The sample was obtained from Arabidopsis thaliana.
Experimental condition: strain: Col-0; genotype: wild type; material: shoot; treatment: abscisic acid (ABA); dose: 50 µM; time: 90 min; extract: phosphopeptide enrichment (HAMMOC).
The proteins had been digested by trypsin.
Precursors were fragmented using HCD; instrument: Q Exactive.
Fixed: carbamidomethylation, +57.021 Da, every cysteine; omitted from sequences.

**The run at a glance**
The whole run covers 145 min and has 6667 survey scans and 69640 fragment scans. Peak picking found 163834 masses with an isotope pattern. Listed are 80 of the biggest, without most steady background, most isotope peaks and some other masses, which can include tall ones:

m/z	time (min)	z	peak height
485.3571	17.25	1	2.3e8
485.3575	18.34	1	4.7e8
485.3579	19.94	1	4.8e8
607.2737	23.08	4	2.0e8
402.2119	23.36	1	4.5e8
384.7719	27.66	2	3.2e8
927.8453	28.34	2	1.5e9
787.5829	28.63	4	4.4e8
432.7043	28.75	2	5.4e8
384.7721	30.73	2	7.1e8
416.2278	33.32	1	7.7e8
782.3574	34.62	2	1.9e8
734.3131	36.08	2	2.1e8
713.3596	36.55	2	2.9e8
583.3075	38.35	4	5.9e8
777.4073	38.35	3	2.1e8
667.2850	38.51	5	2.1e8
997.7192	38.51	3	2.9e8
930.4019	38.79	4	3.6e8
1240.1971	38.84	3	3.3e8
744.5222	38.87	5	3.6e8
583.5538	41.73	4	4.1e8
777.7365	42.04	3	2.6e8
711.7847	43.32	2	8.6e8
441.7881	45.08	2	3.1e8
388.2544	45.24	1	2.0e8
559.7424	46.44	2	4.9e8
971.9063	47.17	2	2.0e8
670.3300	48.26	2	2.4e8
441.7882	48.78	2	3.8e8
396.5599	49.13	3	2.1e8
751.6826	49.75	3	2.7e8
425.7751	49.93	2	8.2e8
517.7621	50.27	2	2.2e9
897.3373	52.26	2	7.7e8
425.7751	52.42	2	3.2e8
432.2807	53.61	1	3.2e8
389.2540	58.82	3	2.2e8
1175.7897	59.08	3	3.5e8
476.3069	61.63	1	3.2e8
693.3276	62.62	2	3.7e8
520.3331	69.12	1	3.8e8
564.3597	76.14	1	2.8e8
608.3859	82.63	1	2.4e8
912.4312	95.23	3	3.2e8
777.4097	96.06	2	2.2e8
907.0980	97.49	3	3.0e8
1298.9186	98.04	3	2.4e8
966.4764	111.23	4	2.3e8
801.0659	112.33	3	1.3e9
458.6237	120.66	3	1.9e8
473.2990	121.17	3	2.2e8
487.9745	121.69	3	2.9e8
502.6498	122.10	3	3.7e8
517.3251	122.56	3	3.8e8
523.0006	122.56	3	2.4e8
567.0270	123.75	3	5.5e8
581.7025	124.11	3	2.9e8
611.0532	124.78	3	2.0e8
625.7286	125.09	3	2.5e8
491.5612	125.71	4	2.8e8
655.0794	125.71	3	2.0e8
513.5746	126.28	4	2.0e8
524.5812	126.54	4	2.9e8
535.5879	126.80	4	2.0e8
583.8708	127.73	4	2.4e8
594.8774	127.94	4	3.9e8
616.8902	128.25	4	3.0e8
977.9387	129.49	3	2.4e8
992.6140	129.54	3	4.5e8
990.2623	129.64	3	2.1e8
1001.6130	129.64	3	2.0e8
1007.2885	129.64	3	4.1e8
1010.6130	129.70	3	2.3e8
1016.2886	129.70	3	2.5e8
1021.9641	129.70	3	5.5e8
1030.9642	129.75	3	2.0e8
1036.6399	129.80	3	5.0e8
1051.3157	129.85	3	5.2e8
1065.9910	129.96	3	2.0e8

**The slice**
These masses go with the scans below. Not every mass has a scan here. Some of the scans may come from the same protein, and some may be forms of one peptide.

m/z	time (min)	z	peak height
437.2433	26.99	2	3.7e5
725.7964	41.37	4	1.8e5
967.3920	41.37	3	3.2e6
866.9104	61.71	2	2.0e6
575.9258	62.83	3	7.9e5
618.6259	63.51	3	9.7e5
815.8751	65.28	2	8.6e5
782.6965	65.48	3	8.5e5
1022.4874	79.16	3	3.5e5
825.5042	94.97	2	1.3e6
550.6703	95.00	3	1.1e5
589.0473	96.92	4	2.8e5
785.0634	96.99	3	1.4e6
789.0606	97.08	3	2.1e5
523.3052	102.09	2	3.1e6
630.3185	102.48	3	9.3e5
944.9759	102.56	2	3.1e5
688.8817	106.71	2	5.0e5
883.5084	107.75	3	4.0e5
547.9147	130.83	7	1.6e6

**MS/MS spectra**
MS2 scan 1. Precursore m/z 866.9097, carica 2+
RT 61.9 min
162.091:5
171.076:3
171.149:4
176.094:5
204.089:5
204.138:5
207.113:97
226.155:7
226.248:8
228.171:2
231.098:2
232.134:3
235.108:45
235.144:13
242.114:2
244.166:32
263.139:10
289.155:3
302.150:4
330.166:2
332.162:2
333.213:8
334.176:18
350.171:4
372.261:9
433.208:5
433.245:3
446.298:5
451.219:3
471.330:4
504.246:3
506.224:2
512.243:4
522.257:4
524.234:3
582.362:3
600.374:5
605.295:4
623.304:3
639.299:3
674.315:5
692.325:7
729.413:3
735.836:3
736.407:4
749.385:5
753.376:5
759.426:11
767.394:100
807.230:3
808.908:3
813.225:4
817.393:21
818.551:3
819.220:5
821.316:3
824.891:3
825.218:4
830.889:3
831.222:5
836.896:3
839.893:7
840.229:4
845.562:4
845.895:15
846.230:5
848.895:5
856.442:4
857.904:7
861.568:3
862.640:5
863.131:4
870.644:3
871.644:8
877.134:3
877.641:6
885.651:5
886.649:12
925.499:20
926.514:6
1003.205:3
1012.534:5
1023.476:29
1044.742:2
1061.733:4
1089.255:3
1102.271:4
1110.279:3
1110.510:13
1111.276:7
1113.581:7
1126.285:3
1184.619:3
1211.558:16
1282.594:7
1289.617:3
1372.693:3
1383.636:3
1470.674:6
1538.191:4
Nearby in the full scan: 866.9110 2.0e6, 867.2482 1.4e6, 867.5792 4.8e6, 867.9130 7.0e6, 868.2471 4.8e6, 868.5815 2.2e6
Sequences that fit:
1) VYSTATSPS(ph)PSEISVK | 0.50
2) VYSTATSPS(ph)PSELSVK | 0.50
Mass alone cannot separate the I and L versions.
Source protein: Metal-dependent protein hydrolase (MJC20.7, F4K000)
Peaks accounted for (best match): 228.171 y(2)-18; 235.144 a(2); 263.139 b(2); 330.166 internal SEI; 332.162 b(3)-18; 333.213 y(3); 350.171 b(3); 433.208 b(4)-18; 446.298 y(4); 451.219 b(4); 504.246 b(5)-18; 512.243 y(9)(2+); 522.257 b(5); 605.295 b(6)-18; 623.304 b(6); 692.325 y(13)(2+); 735.836 y(14)(2+); 759.426 y(7); 857.904 precursor-18(2+); 925.499 y(9)-98; 1012.534 y(10)-98; 1023.476 y(9); 1110.510 y(10); 1113.581 y(11)-98; 1184.619 y(12)-98; 1211.558 y(11); 1282.594 y(12); 1372.693 y(14)-98; 1383.636 y(13); 1470.674 y(14)

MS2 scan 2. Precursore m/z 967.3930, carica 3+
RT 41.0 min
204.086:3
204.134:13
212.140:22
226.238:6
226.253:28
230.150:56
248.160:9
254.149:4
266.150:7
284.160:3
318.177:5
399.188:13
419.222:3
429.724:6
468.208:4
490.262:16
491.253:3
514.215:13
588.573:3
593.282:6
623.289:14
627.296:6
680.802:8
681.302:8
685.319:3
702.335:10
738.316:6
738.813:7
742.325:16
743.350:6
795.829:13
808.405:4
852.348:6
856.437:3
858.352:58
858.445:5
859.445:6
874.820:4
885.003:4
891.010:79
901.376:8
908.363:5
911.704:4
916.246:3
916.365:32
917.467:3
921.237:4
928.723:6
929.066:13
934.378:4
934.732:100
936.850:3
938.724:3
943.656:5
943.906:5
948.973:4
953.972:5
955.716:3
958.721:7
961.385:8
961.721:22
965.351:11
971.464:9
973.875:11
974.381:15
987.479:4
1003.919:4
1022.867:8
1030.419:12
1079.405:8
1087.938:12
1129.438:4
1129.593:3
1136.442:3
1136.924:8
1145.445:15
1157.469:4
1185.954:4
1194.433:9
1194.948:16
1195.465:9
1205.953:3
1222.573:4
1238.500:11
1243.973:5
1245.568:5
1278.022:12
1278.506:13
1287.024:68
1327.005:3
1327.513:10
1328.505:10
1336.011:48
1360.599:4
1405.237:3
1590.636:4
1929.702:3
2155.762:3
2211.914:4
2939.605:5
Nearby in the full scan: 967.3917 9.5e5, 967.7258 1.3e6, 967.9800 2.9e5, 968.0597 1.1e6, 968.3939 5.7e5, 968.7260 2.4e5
Sequences that fit:
1) TKPSVDDLDGS(ph)DDDDEEERPDATNGK | 0.99
Source protein: Similarity to unknown protein (Q9FGX7)
Peaks accounted for: 204.134 y(2); 212.140 b(2)-18; 230.150 b(2); 266.150 internal PSV-18; 284.160 internal PSV; 318.177 y(3); 399.188 internal PSVD; 419.222 y(4); 429.724 y(8)(2+); 490.262 y(5); 514.215 internal PSVDD; 623.289 y(11)(2+); 627.296 internal PSVDDL; 680.802 y(12)(2+); 681.302 y(12)(2+) isotope; 685.319 y(7)-17; 702.335 y(7); 738.316 y(13)(2+); 738.813 y(13)(2+) isotope; 743.350 b(7); 795.829 y(14)(2+); 856.437 b(8); 858.445 y(8); 891.010 y(24)(3+); 908.363 b(17)-98(2+); 916.365 y(17)-98(2+); 934.732 precursor-98(3+); 936.850 y(16)(2+); 961.385 precursor-18(3+); 961.721 precursor-17(3+); 965.351 y(17)(2+); 971.464 b(9); 973.875 y(18)-98(2+); 974.381 y(18)-98(2+) isotope; 987.479 y(9); 1022.867 y(18)(2+); 1030.419 y(19)-98(2+); 1079.405 y(19)(2+); 1087.938 y(20)-98(2+); 1136.924 y(20)(2+); 1145.445 y(21)-98(2+); 1194.433 y(21)(2+); 1205.953 b(21)(2+); 1238.500 y(23)-98(2+); 1243.973 y(22)(2+); 1245.568 y(11); 1287.024 y(24)-98(2+); 1327.005 y(24)-18(2+); 1327.513 y(24)-17(2+); 1336.011 y(24)(2+); 1360.599 y(12); 1590.636 y(14); 1929.702 y(17)

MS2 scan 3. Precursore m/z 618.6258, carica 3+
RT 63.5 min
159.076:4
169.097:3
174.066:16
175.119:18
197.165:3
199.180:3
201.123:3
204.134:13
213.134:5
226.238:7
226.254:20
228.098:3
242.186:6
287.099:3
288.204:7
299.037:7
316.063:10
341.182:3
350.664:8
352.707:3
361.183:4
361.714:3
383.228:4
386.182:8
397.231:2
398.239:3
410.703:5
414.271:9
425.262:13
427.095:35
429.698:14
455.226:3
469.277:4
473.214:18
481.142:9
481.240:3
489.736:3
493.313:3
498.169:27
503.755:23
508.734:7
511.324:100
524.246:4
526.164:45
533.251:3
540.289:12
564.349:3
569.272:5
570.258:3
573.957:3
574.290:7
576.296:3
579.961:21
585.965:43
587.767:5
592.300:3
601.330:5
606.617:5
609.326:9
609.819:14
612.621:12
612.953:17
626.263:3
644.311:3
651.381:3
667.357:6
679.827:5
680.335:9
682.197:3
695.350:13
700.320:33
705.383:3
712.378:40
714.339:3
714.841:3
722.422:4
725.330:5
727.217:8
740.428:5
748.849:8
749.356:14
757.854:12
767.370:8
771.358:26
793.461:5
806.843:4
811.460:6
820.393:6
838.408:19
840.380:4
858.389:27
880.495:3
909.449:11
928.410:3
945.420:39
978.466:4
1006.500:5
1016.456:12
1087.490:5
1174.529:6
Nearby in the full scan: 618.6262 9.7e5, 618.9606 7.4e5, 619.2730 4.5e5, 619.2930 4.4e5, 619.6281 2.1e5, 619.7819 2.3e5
Sequences that fit:
1) KLSS(ph)ALSAASSACDHIR | 0.90
2) KLS(ph)SALSAASSACDHIR | 0.10
Too few site-determining ions to place the modification firmly.
Source protein: Malate dehydrogenase 1, cytoplasmic (MDH1, P93819) (or a close relative)
Peaks accounted for (best match): 159.076 internal SA; 175.119 y(1); 201.123 internal LS; 213.134 y(3)(2+); 242.186 b(2); 288.204 y(2); 350.664 y(5)(2+); 386.182 y(6)(2+); 398.239 b(4)-98; 410.703 b(8)-18(2+); 425.262 y(3); 429.698 y(7)(2+); 455.226 b(9)(2+); 469.277 b(5)-98; 473.214 y(8)(2+); 489.736 b(10)-18(2+); 508.734 y(9)(2+); 533.251 b(11)-18(2+); 540.289 y(4); 585.965 precursor-98(3+); 587.767 y(11)(2+); 612.621 precursor-18(3+); 612.953 precursor-17(3+); 644.311 y(12)(2+); 679.827 y(13)(2+); 680.335 b(6); 700.320 y(5); 714.339 y(14)-98(2+); 714.841 y(14)-98(2+) isotope; 740.428 b(8)-98; 749.356 b(7)-18; 757.854 y(15)-98(2+); 767.370 b(7); 771.358 y(6); 806.843 y(15)(2+); 811.460 b(9)-98; 820.393 b(8)-18; 838.408 b(8); 840.380 b(16)(2+); 858.389 y(7); 909.449 b(9); 945.420 y(8); 978.466 b(10)-18; 1016.456 y(9); 1087.490 y(10); 1174.529 y(11)

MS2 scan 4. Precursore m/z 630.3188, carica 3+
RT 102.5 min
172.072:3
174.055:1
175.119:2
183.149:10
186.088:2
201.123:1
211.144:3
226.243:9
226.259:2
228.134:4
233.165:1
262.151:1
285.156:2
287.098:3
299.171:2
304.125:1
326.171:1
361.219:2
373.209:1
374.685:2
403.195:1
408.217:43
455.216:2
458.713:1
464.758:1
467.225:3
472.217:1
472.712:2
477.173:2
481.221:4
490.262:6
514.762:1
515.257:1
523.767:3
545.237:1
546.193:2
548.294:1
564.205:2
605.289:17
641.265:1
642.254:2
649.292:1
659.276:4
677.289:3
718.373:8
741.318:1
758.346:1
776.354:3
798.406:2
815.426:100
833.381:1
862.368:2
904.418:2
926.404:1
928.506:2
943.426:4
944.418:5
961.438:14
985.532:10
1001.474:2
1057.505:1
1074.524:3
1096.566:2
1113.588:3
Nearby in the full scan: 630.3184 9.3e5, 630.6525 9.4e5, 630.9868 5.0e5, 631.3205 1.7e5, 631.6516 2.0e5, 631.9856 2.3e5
Sequences that fit:
1) NGDW(kyn)SIVQGLPIDEVSR | 0.90
Source protein: Malate dehydrogenase 1, cytoplasmic (MDH1, P93819)
Peaks accounted for: 172.072 b(2); 175.119 y(1); 183.149 internal LP-28; 186.088 internal QG; 201.123 internal SI; 211.144 internal LP; 228.134 internal VQ; 262.151 y(2); 285.156 internal VQG; 287.098 b(3); 299.171 internal QGL; 326.171 internal PID; 361.219 y(3); 408.217 y(7)(2+); 455.216 internal PIDE; 464.758 y(8)(2+); 477.173 b(4); 490.262 y(4); 546.193 b(5)-18; 548.294 y(10)-18(2+); 564.205 b(5); 605.289 y(5); 649.292 a(6); 659.276 b(6)-18; 677.289 b(6); 718.373 y(6); 758.346 b(7)-18; 776.354 b(7); 798.406 y(7)-17; 815.426 y(7); 904.418 b(8); 928.506 y(8); 943.426 b(9)-18; 944.418 b(9)-17; 961.438 b(9); 985.532 y(9); 1057.505 b(10)-17; 1074.524 b(10); 1096.566 y(10)-17; 1113.588 y(10)

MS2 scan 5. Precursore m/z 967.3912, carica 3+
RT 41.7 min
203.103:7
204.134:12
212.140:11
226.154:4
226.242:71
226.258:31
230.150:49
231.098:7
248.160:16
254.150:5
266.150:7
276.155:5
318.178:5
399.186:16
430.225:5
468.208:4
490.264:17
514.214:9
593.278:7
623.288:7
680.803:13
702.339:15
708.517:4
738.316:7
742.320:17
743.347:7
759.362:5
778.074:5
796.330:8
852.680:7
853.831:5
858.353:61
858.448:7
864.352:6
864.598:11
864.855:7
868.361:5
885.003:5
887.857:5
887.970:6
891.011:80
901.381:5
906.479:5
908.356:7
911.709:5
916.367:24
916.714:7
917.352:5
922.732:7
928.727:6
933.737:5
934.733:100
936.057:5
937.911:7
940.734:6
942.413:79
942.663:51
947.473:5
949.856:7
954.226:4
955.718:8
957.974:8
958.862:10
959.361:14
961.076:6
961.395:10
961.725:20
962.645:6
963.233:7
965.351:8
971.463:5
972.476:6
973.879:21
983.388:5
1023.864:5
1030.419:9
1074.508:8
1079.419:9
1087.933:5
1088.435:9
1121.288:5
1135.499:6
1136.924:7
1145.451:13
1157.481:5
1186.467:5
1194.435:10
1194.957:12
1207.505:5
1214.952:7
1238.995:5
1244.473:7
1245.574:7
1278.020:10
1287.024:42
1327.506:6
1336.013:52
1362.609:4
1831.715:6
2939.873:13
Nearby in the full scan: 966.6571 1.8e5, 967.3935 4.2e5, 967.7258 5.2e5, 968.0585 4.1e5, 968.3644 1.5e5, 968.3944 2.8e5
The same precursor as scan 2. The peaks in common include scan 2's y(12)(2+), y(13)(2+), y(17)(2+), y(19)(2+), y(20)(2+), y(21)(2+), y(24)(2+) and y(24)(3+).
Sequences that fit:
1) TKPSVDDLDGS(ph)DDDDEEERPDATNGK | 0.99
Source protein: Similarity to unknown protein (Q9FGX7)
Peaks accounted for: 204.134 y(2); 212.140 b(2)-18; 230.150 b(2); 318.178 y(3); 399.186 internal PSVD; 490.264 y(5); 514.214 internal PSVDD; 623.288 y(11)(2+); 680.803 y(12)(2+); 702.339 y(7); 738.316 y(13)(2+); 858.448 y(8); 887.857 y(16)-98(2+); 891.011 y(24)(3+); 908.356 b(17)-98(2+); 916.367 y(17)-98(2+); 934.733 precursor-98(3+); 961.395 precursor-18(3+); 961.725 precursor-17(3+); 965.351 y(17)(2+); 971.463 b(9); 973.879 y(18)-98(2+); 1030.419 y(19)-98(2+); 1079.419 y(19)(2+); 1087.933 y(20)-98(2+); 1088.435 y(20)-98(2+) isotope; 1136.924 y(20)(2+); 1145.451 y(21)-98(2+); 1194.435 y(21)(2+); 1245.574 y(11); 1287.024 y(24)-98(2+); 1327.506 y(24)-17(2+); 1336.013 y(24)(2+); 1831.715 y(17)-98

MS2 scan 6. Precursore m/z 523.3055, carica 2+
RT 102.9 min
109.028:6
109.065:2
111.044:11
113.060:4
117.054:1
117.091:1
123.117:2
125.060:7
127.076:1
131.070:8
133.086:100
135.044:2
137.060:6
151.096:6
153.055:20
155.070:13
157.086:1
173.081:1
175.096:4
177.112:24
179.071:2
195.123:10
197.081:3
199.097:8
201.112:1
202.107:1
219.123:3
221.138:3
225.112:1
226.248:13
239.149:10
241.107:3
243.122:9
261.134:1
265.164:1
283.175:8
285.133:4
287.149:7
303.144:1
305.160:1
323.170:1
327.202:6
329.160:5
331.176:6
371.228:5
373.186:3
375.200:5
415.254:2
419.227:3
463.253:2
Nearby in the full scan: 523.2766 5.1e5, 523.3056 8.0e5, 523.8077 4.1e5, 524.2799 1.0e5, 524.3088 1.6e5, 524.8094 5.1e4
Sequences that fit: none found

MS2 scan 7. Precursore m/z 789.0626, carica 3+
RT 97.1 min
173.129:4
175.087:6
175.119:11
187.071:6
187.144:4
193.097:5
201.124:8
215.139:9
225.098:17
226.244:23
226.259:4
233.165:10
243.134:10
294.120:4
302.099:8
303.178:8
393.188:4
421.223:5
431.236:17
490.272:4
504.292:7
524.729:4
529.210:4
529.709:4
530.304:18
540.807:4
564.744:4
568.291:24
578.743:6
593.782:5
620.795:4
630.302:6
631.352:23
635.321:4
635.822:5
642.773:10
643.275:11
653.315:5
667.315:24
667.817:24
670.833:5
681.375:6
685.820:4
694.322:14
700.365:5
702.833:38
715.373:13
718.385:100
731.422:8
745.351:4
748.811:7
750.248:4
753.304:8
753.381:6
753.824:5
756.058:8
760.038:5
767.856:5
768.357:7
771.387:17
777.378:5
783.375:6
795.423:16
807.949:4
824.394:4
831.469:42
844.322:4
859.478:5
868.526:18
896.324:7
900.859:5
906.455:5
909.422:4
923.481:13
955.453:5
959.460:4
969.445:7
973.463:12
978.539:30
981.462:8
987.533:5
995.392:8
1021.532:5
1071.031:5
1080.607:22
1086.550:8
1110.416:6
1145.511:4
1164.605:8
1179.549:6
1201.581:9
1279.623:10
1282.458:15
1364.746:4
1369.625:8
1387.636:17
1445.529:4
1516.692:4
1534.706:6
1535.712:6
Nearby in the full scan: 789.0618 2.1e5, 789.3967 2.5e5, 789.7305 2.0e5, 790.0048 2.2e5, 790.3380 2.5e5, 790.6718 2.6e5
Sequences that fit:
1) ELVKDDAW(ox)LDGEFISTVQQR | 0.90
Source protein: Malate dehydrogenase 1, cytoplasmic (MDH1, P93819)
Peaks accounted for: 173.129 internal IS-28; 175.119 y(1); 187.071 internal DA; 201.124 internal IS; 215.139 a(2); 243.134 b(2); 302.099 internal DDA; 303.178 y(2); 431.236 y(3); 530.304 y(4); 620.795 b(11)-18(2+); 631.352 y(5); 694.322 b(12)(2+); 718.385 y(6); 753.381 b(7)-18; 767.856 b(13)(2+); 768.357 b(13)(2+) isotope; 771.387 b(7); 824.394 b(14)(2+); 831.469 y(7); 955.453 b(8)-18; 959.460 b(17)-17(2+); 973.463 b(8); 978.539 y(8); 1086.550 b(9); 1164.605 y(10); 1201.581 b(10); 1279.623 y(11); 1369.625 b(12)-18; 1387.636 b(12); 1516.692 b(13)-18; 1534.706 b(13); 1535.712 b(13) isotope

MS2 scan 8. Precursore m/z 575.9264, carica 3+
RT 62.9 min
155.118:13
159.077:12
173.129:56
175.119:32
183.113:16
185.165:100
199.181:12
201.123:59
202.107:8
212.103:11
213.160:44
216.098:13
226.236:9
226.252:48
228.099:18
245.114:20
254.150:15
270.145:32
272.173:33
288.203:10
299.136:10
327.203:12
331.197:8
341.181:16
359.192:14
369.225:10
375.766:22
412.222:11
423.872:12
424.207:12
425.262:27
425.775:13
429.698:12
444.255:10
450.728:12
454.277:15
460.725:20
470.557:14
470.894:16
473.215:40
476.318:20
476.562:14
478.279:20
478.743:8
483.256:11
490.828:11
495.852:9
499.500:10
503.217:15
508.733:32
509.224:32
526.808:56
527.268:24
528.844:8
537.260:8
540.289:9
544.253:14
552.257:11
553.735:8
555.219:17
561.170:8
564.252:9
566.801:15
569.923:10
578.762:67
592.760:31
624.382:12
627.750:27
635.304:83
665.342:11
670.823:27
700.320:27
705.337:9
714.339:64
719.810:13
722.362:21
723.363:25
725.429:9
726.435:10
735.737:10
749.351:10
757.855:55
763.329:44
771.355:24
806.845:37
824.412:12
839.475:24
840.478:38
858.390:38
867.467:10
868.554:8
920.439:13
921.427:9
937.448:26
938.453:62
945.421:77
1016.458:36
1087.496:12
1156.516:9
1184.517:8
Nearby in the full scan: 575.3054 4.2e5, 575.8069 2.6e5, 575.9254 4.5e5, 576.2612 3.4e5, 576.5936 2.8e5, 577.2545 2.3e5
Relative to scan 3, this peptide measures about 128.10 Da lighter. The peaks in common include that scan's y(7), y(7)(2+), y(8), y(8)(2+), y(9), y(9)(2+), y(10) and y(15)(2+).
Sequences that fit:
1) LSSALS(ph)AASSACDHIR | 0.99
Source protein: Malate dehydrogenase 1, cytoplasmic (MDH1, P93819) (or a close relative)
Peaks accounted for: 159.077 internal SA; 173.129 a(2); 175.119 y(1); 183.113 b(2)-18; 201.123 b(2); 270.145 b(3)-18; 288.203 y(2); 331.197 a(4); 341.181 b(4)-18; 359.192 b(4); 425.262 y(3); 429.698 y(7)(2+); 473.215 y(8)(2+); 508.733 y(9)(2+); 509.224 y(14)(3+); 540.289 y(4); 544.253 y(10)(2+); 569.923 precursor-18(3+); 578.762 y(11)-98(2+); 627.750 y(11)(2+); 635.304 y(12)-98(2+); 670.823 y(13)-98(2+); 700.320 y(5); 714.339 y(14)-98(2+); 719.810 y(13)(2+); 757.855 y(15)-98(2+); 763.329 y(14)(2+); 771.355 y(6); 806.845 y(15)(2+); 858.390 y(7); 945.421 y(8); 1016.458 y(9); 1087.496 y(10); 1156.516 y(11)-98

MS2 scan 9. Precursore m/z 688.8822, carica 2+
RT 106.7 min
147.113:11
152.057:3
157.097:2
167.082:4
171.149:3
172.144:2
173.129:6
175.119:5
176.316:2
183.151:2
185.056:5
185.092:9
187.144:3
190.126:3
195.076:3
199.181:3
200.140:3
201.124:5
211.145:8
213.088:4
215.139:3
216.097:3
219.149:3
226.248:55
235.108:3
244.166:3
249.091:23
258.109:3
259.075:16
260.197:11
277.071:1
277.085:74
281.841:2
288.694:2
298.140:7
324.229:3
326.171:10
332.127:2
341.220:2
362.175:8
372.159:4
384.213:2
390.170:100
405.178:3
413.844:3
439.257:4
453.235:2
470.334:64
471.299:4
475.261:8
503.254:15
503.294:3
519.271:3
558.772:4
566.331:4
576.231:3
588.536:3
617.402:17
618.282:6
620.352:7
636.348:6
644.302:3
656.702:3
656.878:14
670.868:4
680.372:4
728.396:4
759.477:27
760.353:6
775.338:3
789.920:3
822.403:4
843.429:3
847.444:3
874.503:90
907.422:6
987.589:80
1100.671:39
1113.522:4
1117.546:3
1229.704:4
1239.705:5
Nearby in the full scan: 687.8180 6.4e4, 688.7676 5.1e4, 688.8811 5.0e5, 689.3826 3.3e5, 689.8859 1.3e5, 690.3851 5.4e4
Sequences that fit:
1) M(ox)ELIDAAFPLLK | 0.99
Source protein: Malate dehydrogenase 1, cytoplasmic (MDH1, P93819)
Peaks accounted for: 147.113 y(1); 183.151 internal PL-28; 211.145 internal PL; 213.088 b(2)-64; 249.091 a(2); 258.109 internal DAA; 259.075 b(2)-18; 260.197 y(2); 277.085 b(2); 324.229 internal PLL; 326.171 b(3)-64; 362.175 a(3); 372.159 b(3)-18; 390.170 b(3); 405.178 internal DAAF; 439.257 b(4)-64; 470.334 y(4); 471.299 internal FPLL; 475.261 a(4); 503.254 b(4); 617.402 y(5); 618.282 b(5); 656.878 precursor-64(2+); 680.372 precursor-17(2+); 759.477 y(7); 760.353 b(7); 843.429 b(8)-64; 874.503 y(8); 907.422 b(8); 987.589 y(9); 1100.671 y(10); 1229.704 y(11)

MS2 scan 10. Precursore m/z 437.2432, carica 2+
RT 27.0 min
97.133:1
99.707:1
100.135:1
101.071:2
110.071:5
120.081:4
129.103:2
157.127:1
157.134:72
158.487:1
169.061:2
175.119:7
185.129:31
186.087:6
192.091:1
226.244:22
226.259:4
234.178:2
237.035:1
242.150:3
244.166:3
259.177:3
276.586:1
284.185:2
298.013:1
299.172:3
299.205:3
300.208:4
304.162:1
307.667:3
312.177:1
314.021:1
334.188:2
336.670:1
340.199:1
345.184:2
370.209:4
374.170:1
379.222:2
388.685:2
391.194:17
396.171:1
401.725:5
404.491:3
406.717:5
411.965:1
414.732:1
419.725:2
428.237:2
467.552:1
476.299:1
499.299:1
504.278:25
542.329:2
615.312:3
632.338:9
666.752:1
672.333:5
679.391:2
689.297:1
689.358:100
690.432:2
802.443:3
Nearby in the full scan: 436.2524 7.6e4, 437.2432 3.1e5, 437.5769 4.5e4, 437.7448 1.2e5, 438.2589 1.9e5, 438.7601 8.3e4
Sequences that fit:
1) ALGQISER | 0.99
Source protein: Malate dehydrogenase 1, cytoplasmic (MDH1, P93819)
Peaks accounted for: 101.071 immonium Q; 157.134 a(2); 175.119 y(1); 185.129 b(2); 186.087 internal GQ; 242.150 b(3); 299.172 internal LGQ; 304.162 y(2); 307.667 y(5)-18(2+); 336.670 y(6)-17(2+); 345.184 y(6)(2+); 370.209 b(4); 374.170 y(3)-17; 391.194 y(3); 401.725 y(7)(2+); 428.237 precursor-18(2+); 504.278 y(4); 615.312 y(5)-17; 632.338 y(5); 672.333 y(6)-17; 689.358 y(6); 802.443 y(7)

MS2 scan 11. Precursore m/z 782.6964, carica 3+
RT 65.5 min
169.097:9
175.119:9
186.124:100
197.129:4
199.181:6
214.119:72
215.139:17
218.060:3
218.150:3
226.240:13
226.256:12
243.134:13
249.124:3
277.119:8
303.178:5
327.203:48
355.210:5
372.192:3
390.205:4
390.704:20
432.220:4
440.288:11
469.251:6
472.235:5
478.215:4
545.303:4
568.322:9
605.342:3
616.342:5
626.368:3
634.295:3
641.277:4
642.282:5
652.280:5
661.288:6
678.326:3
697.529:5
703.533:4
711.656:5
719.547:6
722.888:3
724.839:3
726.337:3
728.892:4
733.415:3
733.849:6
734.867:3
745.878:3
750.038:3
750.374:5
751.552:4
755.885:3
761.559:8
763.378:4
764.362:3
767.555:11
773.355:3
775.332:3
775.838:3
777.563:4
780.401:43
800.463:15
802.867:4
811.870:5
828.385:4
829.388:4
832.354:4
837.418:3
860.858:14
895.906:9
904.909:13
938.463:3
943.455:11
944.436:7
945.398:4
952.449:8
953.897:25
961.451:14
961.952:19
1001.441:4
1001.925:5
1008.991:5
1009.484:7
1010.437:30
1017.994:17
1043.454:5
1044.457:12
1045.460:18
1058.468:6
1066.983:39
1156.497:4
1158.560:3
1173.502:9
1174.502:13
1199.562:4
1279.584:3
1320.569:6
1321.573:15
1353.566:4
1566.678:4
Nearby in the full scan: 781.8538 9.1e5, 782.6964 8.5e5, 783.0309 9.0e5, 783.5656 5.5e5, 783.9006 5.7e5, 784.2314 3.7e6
Sequences that fit:
1) NVIIWGNHS(ph)SSQYPDVNHAK | 0.50
2) NVIIWGNHSS(ph)SQYPDVNHAK | 0.40
3) NVIIWGNHSSS(ph)QYPDVNHAK | 0.05
Too few site-determining ions to place the modification firmly.
Source protein: Malate dehydrogenase 1, cytoplasmic (MDH1, P93819)
Peaks accounted for (best match): 186.124 a(2); 214.119 b(2); 218.150 y(2); 327.203 b(3); 355.210 y(3); 390.704 y(7)(2+); 440.288 b(4); 469.251 y(4); 472.235 y(8)(2+); 568.322 y(5); 626.368 b(5); 634.295 internal PDVNHA; 711.656 y(18)(3+); 726.337 y(13)-98(2+); 750.038 precursor-98(3+); 750.374 precursor-98(3+) isotope; 763.378 y(7)-17; 775.332 y(13)(2+); 775.838 y(13)(2+) isotope; 780.401 y(7); 811.870 y(15)-98(2+); 860.858 y(15)(2+); 904.909 y(16)-98(2+); 943.455 y(8); 953.897 y(16)(2+); 961.451 y(17)-98(2+); 961.952 y(17)-98(2+) isotope; 1001.441 y(17)-18(2+); 1001.925 y(17)-17(2+); 1010.437 y(17)(2+); 1017.994 y(18)-98(2+); 1058.468 y(18)-17(2+); 1066.983 y(18)(2+); 1158.560 y(10); 1566.678 b(13)
Likely interfering peptide: ELFETDSVYDSEK/2 at m/z 781.35, with 243.134 b(2); 390.205 b(3); 478.215 y(4); 641.277 y(5); 1043.454 y(9)

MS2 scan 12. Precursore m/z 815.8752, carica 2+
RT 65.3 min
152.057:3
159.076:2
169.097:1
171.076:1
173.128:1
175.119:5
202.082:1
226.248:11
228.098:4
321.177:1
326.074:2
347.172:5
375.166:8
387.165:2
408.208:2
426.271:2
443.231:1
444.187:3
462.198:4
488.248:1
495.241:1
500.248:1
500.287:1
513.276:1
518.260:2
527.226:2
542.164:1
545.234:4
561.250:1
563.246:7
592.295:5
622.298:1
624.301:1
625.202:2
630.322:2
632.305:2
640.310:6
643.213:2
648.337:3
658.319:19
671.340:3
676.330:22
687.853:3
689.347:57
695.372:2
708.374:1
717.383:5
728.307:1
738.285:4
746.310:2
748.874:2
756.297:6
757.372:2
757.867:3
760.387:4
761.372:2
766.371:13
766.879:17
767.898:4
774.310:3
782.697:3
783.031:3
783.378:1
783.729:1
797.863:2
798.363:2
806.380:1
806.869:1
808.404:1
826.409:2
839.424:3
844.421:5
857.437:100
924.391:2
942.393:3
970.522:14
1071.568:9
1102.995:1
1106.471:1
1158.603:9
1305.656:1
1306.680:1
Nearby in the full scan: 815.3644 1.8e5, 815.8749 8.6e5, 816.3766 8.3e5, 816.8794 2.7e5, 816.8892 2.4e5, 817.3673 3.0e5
Sequences that fit:
1) TGS(ph)FSTLPAPPSSSSK | 0.98
Source protein: Uncharacterized protein At4g00950 (At4g00950, Q9M160)
Peaks accounted for: 159.076 b(2); 169.097 internal PA; 228.098 b(3)-98; 321.177 y(3); 326.074 b(3); 375.166 b(4)-98; 408.208 y(4); 462.198 b(5)-98; 495.241 y(5); 542.164 b(5)-18; 563.246 b(6)-98; 592.295 y(6); 643.213 b(6)-18; 671.340 y(7)-18; 676.330 b(7)-98; 687.853 y(14)-98(2+); 689.347 y(7); 746.310 a(7); 756.297 b(7)-18; 760.387 y(8); 766.879 precursor-98(2+); 774.310 b(7); 806.869 precursor-18(2+); 839.424 y(9)-18; 844.421 b(9)-98; 857.437 y(9); 924.391 b(9)-18; 942.393 b(9); 970.522 y(10); 1071.568 y(11); 1158.603 y(12)

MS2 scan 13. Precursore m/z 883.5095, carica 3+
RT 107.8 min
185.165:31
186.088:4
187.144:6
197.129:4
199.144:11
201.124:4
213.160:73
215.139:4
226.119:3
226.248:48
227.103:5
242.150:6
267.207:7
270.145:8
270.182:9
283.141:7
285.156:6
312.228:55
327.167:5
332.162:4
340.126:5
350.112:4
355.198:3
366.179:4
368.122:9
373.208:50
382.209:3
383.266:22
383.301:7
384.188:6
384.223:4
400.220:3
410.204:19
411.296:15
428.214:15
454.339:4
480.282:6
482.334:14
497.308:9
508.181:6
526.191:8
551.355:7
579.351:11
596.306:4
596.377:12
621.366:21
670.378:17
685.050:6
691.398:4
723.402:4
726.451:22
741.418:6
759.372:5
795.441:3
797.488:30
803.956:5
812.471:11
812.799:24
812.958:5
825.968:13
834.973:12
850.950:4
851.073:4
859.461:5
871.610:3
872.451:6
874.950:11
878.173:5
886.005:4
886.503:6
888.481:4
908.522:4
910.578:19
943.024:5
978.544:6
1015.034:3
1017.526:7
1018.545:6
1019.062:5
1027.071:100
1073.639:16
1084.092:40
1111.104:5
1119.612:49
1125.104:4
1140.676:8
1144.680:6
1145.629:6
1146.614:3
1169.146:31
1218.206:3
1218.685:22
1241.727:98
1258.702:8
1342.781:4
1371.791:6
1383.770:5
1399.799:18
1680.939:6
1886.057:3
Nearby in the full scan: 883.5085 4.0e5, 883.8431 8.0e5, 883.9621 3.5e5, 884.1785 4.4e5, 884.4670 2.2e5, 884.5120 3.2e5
Sequences that fit:
1) VLVVANPANTNALILKEFAPSIPEK | 0.99
Source protein: Malate dehydrogenase 1, cytoplasmic (MDH1, P93819) (or a close relative)
Peaks accounted for: 185.165 a(2); 186.088 internal AN; 199.144 internal VV; 201.124 internal SI; 213.160 b(2); 227.103 internal PE; 270.182 internal VVA; 283.141 internal ANP; 285.156 internal VAN; 312.228 b(3); 355.198 y(3)-18; 373.208 y(3); 382.209 internal VANP; 383.266 internal LVVA; 383.301 a(4); 384.188 internal PANT; 384.223 internal VVAN; 400.220 internal TNAL; 411.296 b(4); 454.339 a(5); 482.334 b(5); 579.351 b(6)-17; 596.377 b(6); 670.378 y(6); 723.402 y(7)-18; 741.418 y(7); 886.005 y(16)(2+); 886.503 y(16)(2+) isotope; 888.481 y(8); 943.024 y(17)(2+); 978.544 y(18)(2+); 1017.526 y(9); 1027.071 y(19)(2+); 1084.092 y(20)(2+); 1111.104 y(21)-17(2+); 1119.612 y(21)(2+); 1145.629 y(10); 1169.146 y(22)(2+); 1218.685 y(23)(2+); 1258.702 y(11); 1371.791 y(12)

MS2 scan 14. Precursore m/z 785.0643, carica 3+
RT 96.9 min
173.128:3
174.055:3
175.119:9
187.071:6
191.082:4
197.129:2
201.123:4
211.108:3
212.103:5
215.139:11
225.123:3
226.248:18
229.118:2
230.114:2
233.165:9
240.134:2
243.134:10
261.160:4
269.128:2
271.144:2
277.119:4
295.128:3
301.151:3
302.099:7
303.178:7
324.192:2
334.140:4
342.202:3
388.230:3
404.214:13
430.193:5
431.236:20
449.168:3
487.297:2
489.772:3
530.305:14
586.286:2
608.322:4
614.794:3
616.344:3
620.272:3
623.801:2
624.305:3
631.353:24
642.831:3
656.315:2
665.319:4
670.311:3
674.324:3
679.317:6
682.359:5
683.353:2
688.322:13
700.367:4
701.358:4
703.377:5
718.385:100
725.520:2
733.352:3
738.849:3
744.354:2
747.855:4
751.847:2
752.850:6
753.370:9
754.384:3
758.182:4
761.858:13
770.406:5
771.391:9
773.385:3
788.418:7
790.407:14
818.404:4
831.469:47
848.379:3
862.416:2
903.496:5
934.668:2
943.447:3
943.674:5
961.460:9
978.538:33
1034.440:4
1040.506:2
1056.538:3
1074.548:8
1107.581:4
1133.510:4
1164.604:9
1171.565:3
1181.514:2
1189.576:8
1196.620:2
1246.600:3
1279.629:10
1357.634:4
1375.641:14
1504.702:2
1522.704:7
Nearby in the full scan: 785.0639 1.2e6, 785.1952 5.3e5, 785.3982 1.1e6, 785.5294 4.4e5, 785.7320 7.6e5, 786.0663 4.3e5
Relative to scan 7, this peptide measures about 11.99 Da lighter. The peaks in common include scan 7's y(3), y(4), y(5), y(6), y(7), y(8), y(10) and y(11). Moved by the same mass, divided by the ion's charge: that scan's b(8) to 961.460, b(9) to 1074.548, b(10) to 1189.576, b(12) to 1375.641, b(12)(2+) to 688.322.
Sequences that fit:
1) ELVKDDAW(kyn)LDGEFISTVQQR | 0.90
Source protein: Malate dehydrogenase 1, cytoplasmic (MDH1, P93819)
Peaks accounted for: 173.128 internal IS-28; 175.119 y(1); 187.071 internal DA; 201.123 internal IS; 215.139 a(2); 225.123 b(2)-18; 229.118 internal LD; 233.165 internal FI-28; 243.134 b(2); 261.160 internal FI; 277.119 internal EF; 302.099 internal DDA; 303.178 y(2); 324.192 b(3)-18; 334.140 internal GEF; 342.202 b(3); 430.193 internal KDDA; 431.236 y(3); 449.168 internal DGEF; 489.772 y(8)(2+); 530.305 y(4); 586.286 b(10)-18(2+); 614.794 b(11)-18(2+); 623.801 b(11)(2+); 624.305 b(11)(2+) isotope; 631.353 y(5); 679.317 b(12)-18(2+); 688.322 b(12)(2+); 700.367 y(6)-18; 701.358 y(6)-17; 718.385 y(6); 752.850 b(13)-18(2+); 761.858 b(13)(2+); 771.391 b(7); 818.404 b(14)(2+); 831.469 y(7); 943.447 b(8)-18; 961.460 b(8); 978.538 y(8); 1056.538 b(9)-18; 1074.548 b(9); 1107.581 y(9); 1164.604 y(10); 1171.565 b(10)-18; 1189.576 b(10); 1246.600 b(11); 1279.629 y(11); 1357.634 b(12)-18; 1375.641 b(12); 1504.702 b(13)-18; 1522.704 b(13)

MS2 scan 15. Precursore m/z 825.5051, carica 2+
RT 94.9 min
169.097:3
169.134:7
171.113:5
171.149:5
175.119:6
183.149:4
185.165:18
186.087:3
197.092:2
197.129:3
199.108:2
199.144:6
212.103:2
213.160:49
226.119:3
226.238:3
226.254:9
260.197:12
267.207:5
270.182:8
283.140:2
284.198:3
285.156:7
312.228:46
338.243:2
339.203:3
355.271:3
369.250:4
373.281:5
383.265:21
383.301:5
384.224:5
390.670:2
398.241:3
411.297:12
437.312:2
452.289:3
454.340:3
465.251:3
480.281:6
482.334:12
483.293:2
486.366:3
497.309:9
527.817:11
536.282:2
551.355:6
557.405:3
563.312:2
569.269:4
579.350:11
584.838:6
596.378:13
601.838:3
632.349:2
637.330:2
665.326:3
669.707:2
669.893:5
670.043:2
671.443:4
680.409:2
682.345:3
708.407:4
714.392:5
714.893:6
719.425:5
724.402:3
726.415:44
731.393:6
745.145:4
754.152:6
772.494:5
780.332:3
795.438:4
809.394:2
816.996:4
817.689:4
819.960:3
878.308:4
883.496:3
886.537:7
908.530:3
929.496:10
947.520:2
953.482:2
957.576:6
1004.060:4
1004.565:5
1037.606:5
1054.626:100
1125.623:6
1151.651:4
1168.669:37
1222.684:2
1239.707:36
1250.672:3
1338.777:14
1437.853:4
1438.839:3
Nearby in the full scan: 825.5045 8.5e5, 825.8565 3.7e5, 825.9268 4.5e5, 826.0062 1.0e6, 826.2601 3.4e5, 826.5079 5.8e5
Compared with scan 13, the neutral mass is about 998.51 Da lighter. Shared peaks include scan 13's b(2), b(3), b(4), b(5) and b(6). Shifted by that mass, divided by the ion's charge: that scan's y(11) to 260.197 (y(2) here), y(12) to 373.281 (y(3) here), y(19)(2+) to 527.817 (y(10)(2+) here), y(20)(2+) to 584.838 (y(11)(2+) here), y(22)(2+) to 669.893 (y(13)(2+) here).
Sequences that fit:
1) VLVVANPANTNALILK | 0.99
Source protein: Malate dehydrogenase 1, cytoplasmic (MDH1, P93819) (or a close relative)
Peaks accounted for: 169.097 internal PA; 171.113 internal VA; 171.149 internal VV-28; 185.165 a(2); 186.087 internal AN; 199.144 internal VV; 212.103 internal NP; 213.160 b(2); 260.197 y(2); 270.182 internal VVA; 283.140 internal ANP; 285.156 internal VAN; 312.228 b(3); 355.271 y(3)-18; 373.281 y(3); 383.265 internal LVVA; 383.301 a(4); 384.224 internal VVAN; 411.297 b(4); 454.340 a(5); 482.334 b(5); 486.366 y(4); 527.817 y(10)(2+); 557.405 y(5); 569.269 internal PANTNA; 579.350 b(6)-17; 584.838 y(11)(2+); 596.378 b(6); 669.893 y(13)(2+); 671.443 y(6); 719.425 y(14)(2+); 772.494 y(7); 816.996 precursor-17(2+); 886.537 y(8); 957.576 y(9); 1037.606 y(10)-17; 1054.626 y(10); 1151.651 y(11)-17; 1168.669 y(11); 1222.684 y(12)-17; 1239.707 y(12); 1338.777 y(13); 1437.853 y(14)

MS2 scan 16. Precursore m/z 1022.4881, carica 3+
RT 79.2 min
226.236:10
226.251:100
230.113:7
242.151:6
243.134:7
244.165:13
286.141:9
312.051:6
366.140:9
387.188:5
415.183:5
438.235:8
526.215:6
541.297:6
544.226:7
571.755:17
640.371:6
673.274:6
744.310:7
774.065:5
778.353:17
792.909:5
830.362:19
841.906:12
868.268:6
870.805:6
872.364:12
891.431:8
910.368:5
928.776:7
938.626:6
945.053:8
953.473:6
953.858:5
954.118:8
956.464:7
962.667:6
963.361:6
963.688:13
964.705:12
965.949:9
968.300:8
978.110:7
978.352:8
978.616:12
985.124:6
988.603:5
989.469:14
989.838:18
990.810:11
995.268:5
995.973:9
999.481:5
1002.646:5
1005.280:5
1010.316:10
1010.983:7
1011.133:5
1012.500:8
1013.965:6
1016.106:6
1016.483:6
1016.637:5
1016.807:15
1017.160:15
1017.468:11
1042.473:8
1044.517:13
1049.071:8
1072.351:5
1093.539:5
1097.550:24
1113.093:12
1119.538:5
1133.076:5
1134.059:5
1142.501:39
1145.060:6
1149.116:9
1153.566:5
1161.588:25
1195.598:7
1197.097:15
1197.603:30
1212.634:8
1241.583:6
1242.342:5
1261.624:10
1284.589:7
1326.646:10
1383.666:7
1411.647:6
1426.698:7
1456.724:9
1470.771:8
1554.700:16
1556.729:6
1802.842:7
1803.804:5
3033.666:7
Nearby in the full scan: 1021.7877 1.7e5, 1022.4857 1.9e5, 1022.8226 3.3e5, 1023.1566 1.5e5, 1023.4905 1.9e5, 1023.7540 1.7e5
Sequences that fit:
1) LGDEEEAGAGLLEVKPESVPTNPHGQS(ph)PK | 0.99
Source protein: Uncharacterized protein At5g66490 (At5g66490, Q9FJZ0)
Peaks accounted for: 242.151 internal AGL; 244.165 y(2); 286.141 b(3); 387.188 a(4); 415.183 b(4); 526.215 b(5)-18; 544.226 b(5); 571.755 y(10)(2+); 673.274 b(6); 744.310 b(7); 792.909 y(15)-98(2+); 830.362 y(7); 841.906 y(15)(2+); 872.364 b(9); 891.431 y(16)(2+); 953.473 b(19)-18(2+); 989.838 precursor-98(3+); 1012.500 y(18)(2+); 1016.483 precursor-18(3+); 1016.807 precursor-17(3+); 1042.473 b(11); 1044.517 y(10)-98; 1097.550 y(20)(2+); 1133.076 y(21)(2+); 1142.501 y(10); 1161.588 y(22)(2+); 1197.097 y(23)(2+); 1197.603 y(23)(2+) isotope; 1212.634 y(24)-98(2+); 1241.583 y(11); 1261.624 y(24)(2+); 1284.589 b(13); 1383.666 b(14); 1411.647 b(27)(2+); 1456.724 y(14)-98; 1554.700 y(14)

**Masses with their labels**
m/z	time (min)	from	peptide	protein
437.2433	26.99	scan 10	ALGQISER	MDH1
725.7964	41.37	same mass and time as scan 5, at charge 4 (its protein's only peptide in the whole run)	TKPSVDDLDGS(ph)DDDDEEERPDATNGK	Similarity to unknown protein (Q9FGX7) (rests on one peptide)
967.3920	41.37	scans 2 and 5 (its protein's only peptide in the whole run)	TKPSVDDLDGS(ph)DDDDEEERPDATNGK	Similarity to unknown protein (Q9FGX7) (rests on one peptide)
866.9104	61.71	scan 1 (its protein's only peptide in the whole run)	VYSTATSPS(ph)PSEISVK (I or L uncertain)	MJC20.7 (rests on one peptide)
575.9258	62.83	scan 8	LSSALS(ph)AASSACDHIR	MDH1 (or a close relative)
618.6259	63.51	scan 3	KLSS(ph)ALSAASSACDHIR (site uncertain)	MDH1 (or a close relative)
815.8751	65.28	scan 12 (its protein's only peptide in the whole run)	TGS(ph)FSTLPAPPSSSSK	At4g00950 (rests on one peptide)
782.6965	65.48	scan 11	NVIIWGNHS(ph)SSQYPDVNHAK (site uncertain)	MDH1
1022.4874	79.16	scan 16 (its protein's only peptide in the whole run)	LGDEEEAGAGLLEVKPESVPTNPHGQS(ph)PK	Uncharacterized protein At5g66490 (Q9FJZ0) (rests on one peptide)
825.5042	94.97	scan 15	VLVVANPANTNALILK	MDH1 (or a close relative)
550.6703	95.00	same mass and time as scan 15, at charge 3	VLVVANPANTNALILK	MDH1 (or a close relative)
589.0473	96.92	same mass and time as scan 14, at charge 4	ELVKDDAW(kyn)LDGEFISTVQQR	MDH1
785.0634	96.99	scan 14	ELVKDDAW(kyn)LDGEFISTVQQR	MDH1
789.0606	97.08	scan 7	ELVKDDAW(ox)LDGEFISTVQQR	MDH1
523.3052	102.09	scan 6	no label	-
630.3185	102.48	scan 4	NGDW(kyn)SIVQGLPIDEVSR	MDH1
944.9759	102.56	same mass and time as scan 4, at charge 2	NGDW(kyn)SIVQGLPIDEVSR	MDH1
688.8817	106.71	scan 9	M(ox)ELIDAAFPLLK	MDH1
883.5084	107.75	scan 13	VLVVANPANTNALILKEFAPSIPEK	MDH1 (or a close relative)
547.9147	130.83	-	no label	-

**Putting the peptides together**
- Scans 3, 4, 7, 8, 9, 10, 11, 13, 14 and 15: 9 peptides of Malate dehydrogenase 1, cytoplasmic (MDH1, P93819). These scans cover residues 56-67, 127-151, 164-171, 181-200, 212-231, 240-256 and 294-310 of its 332 residues. 4 of the peptides could also come from a close relative.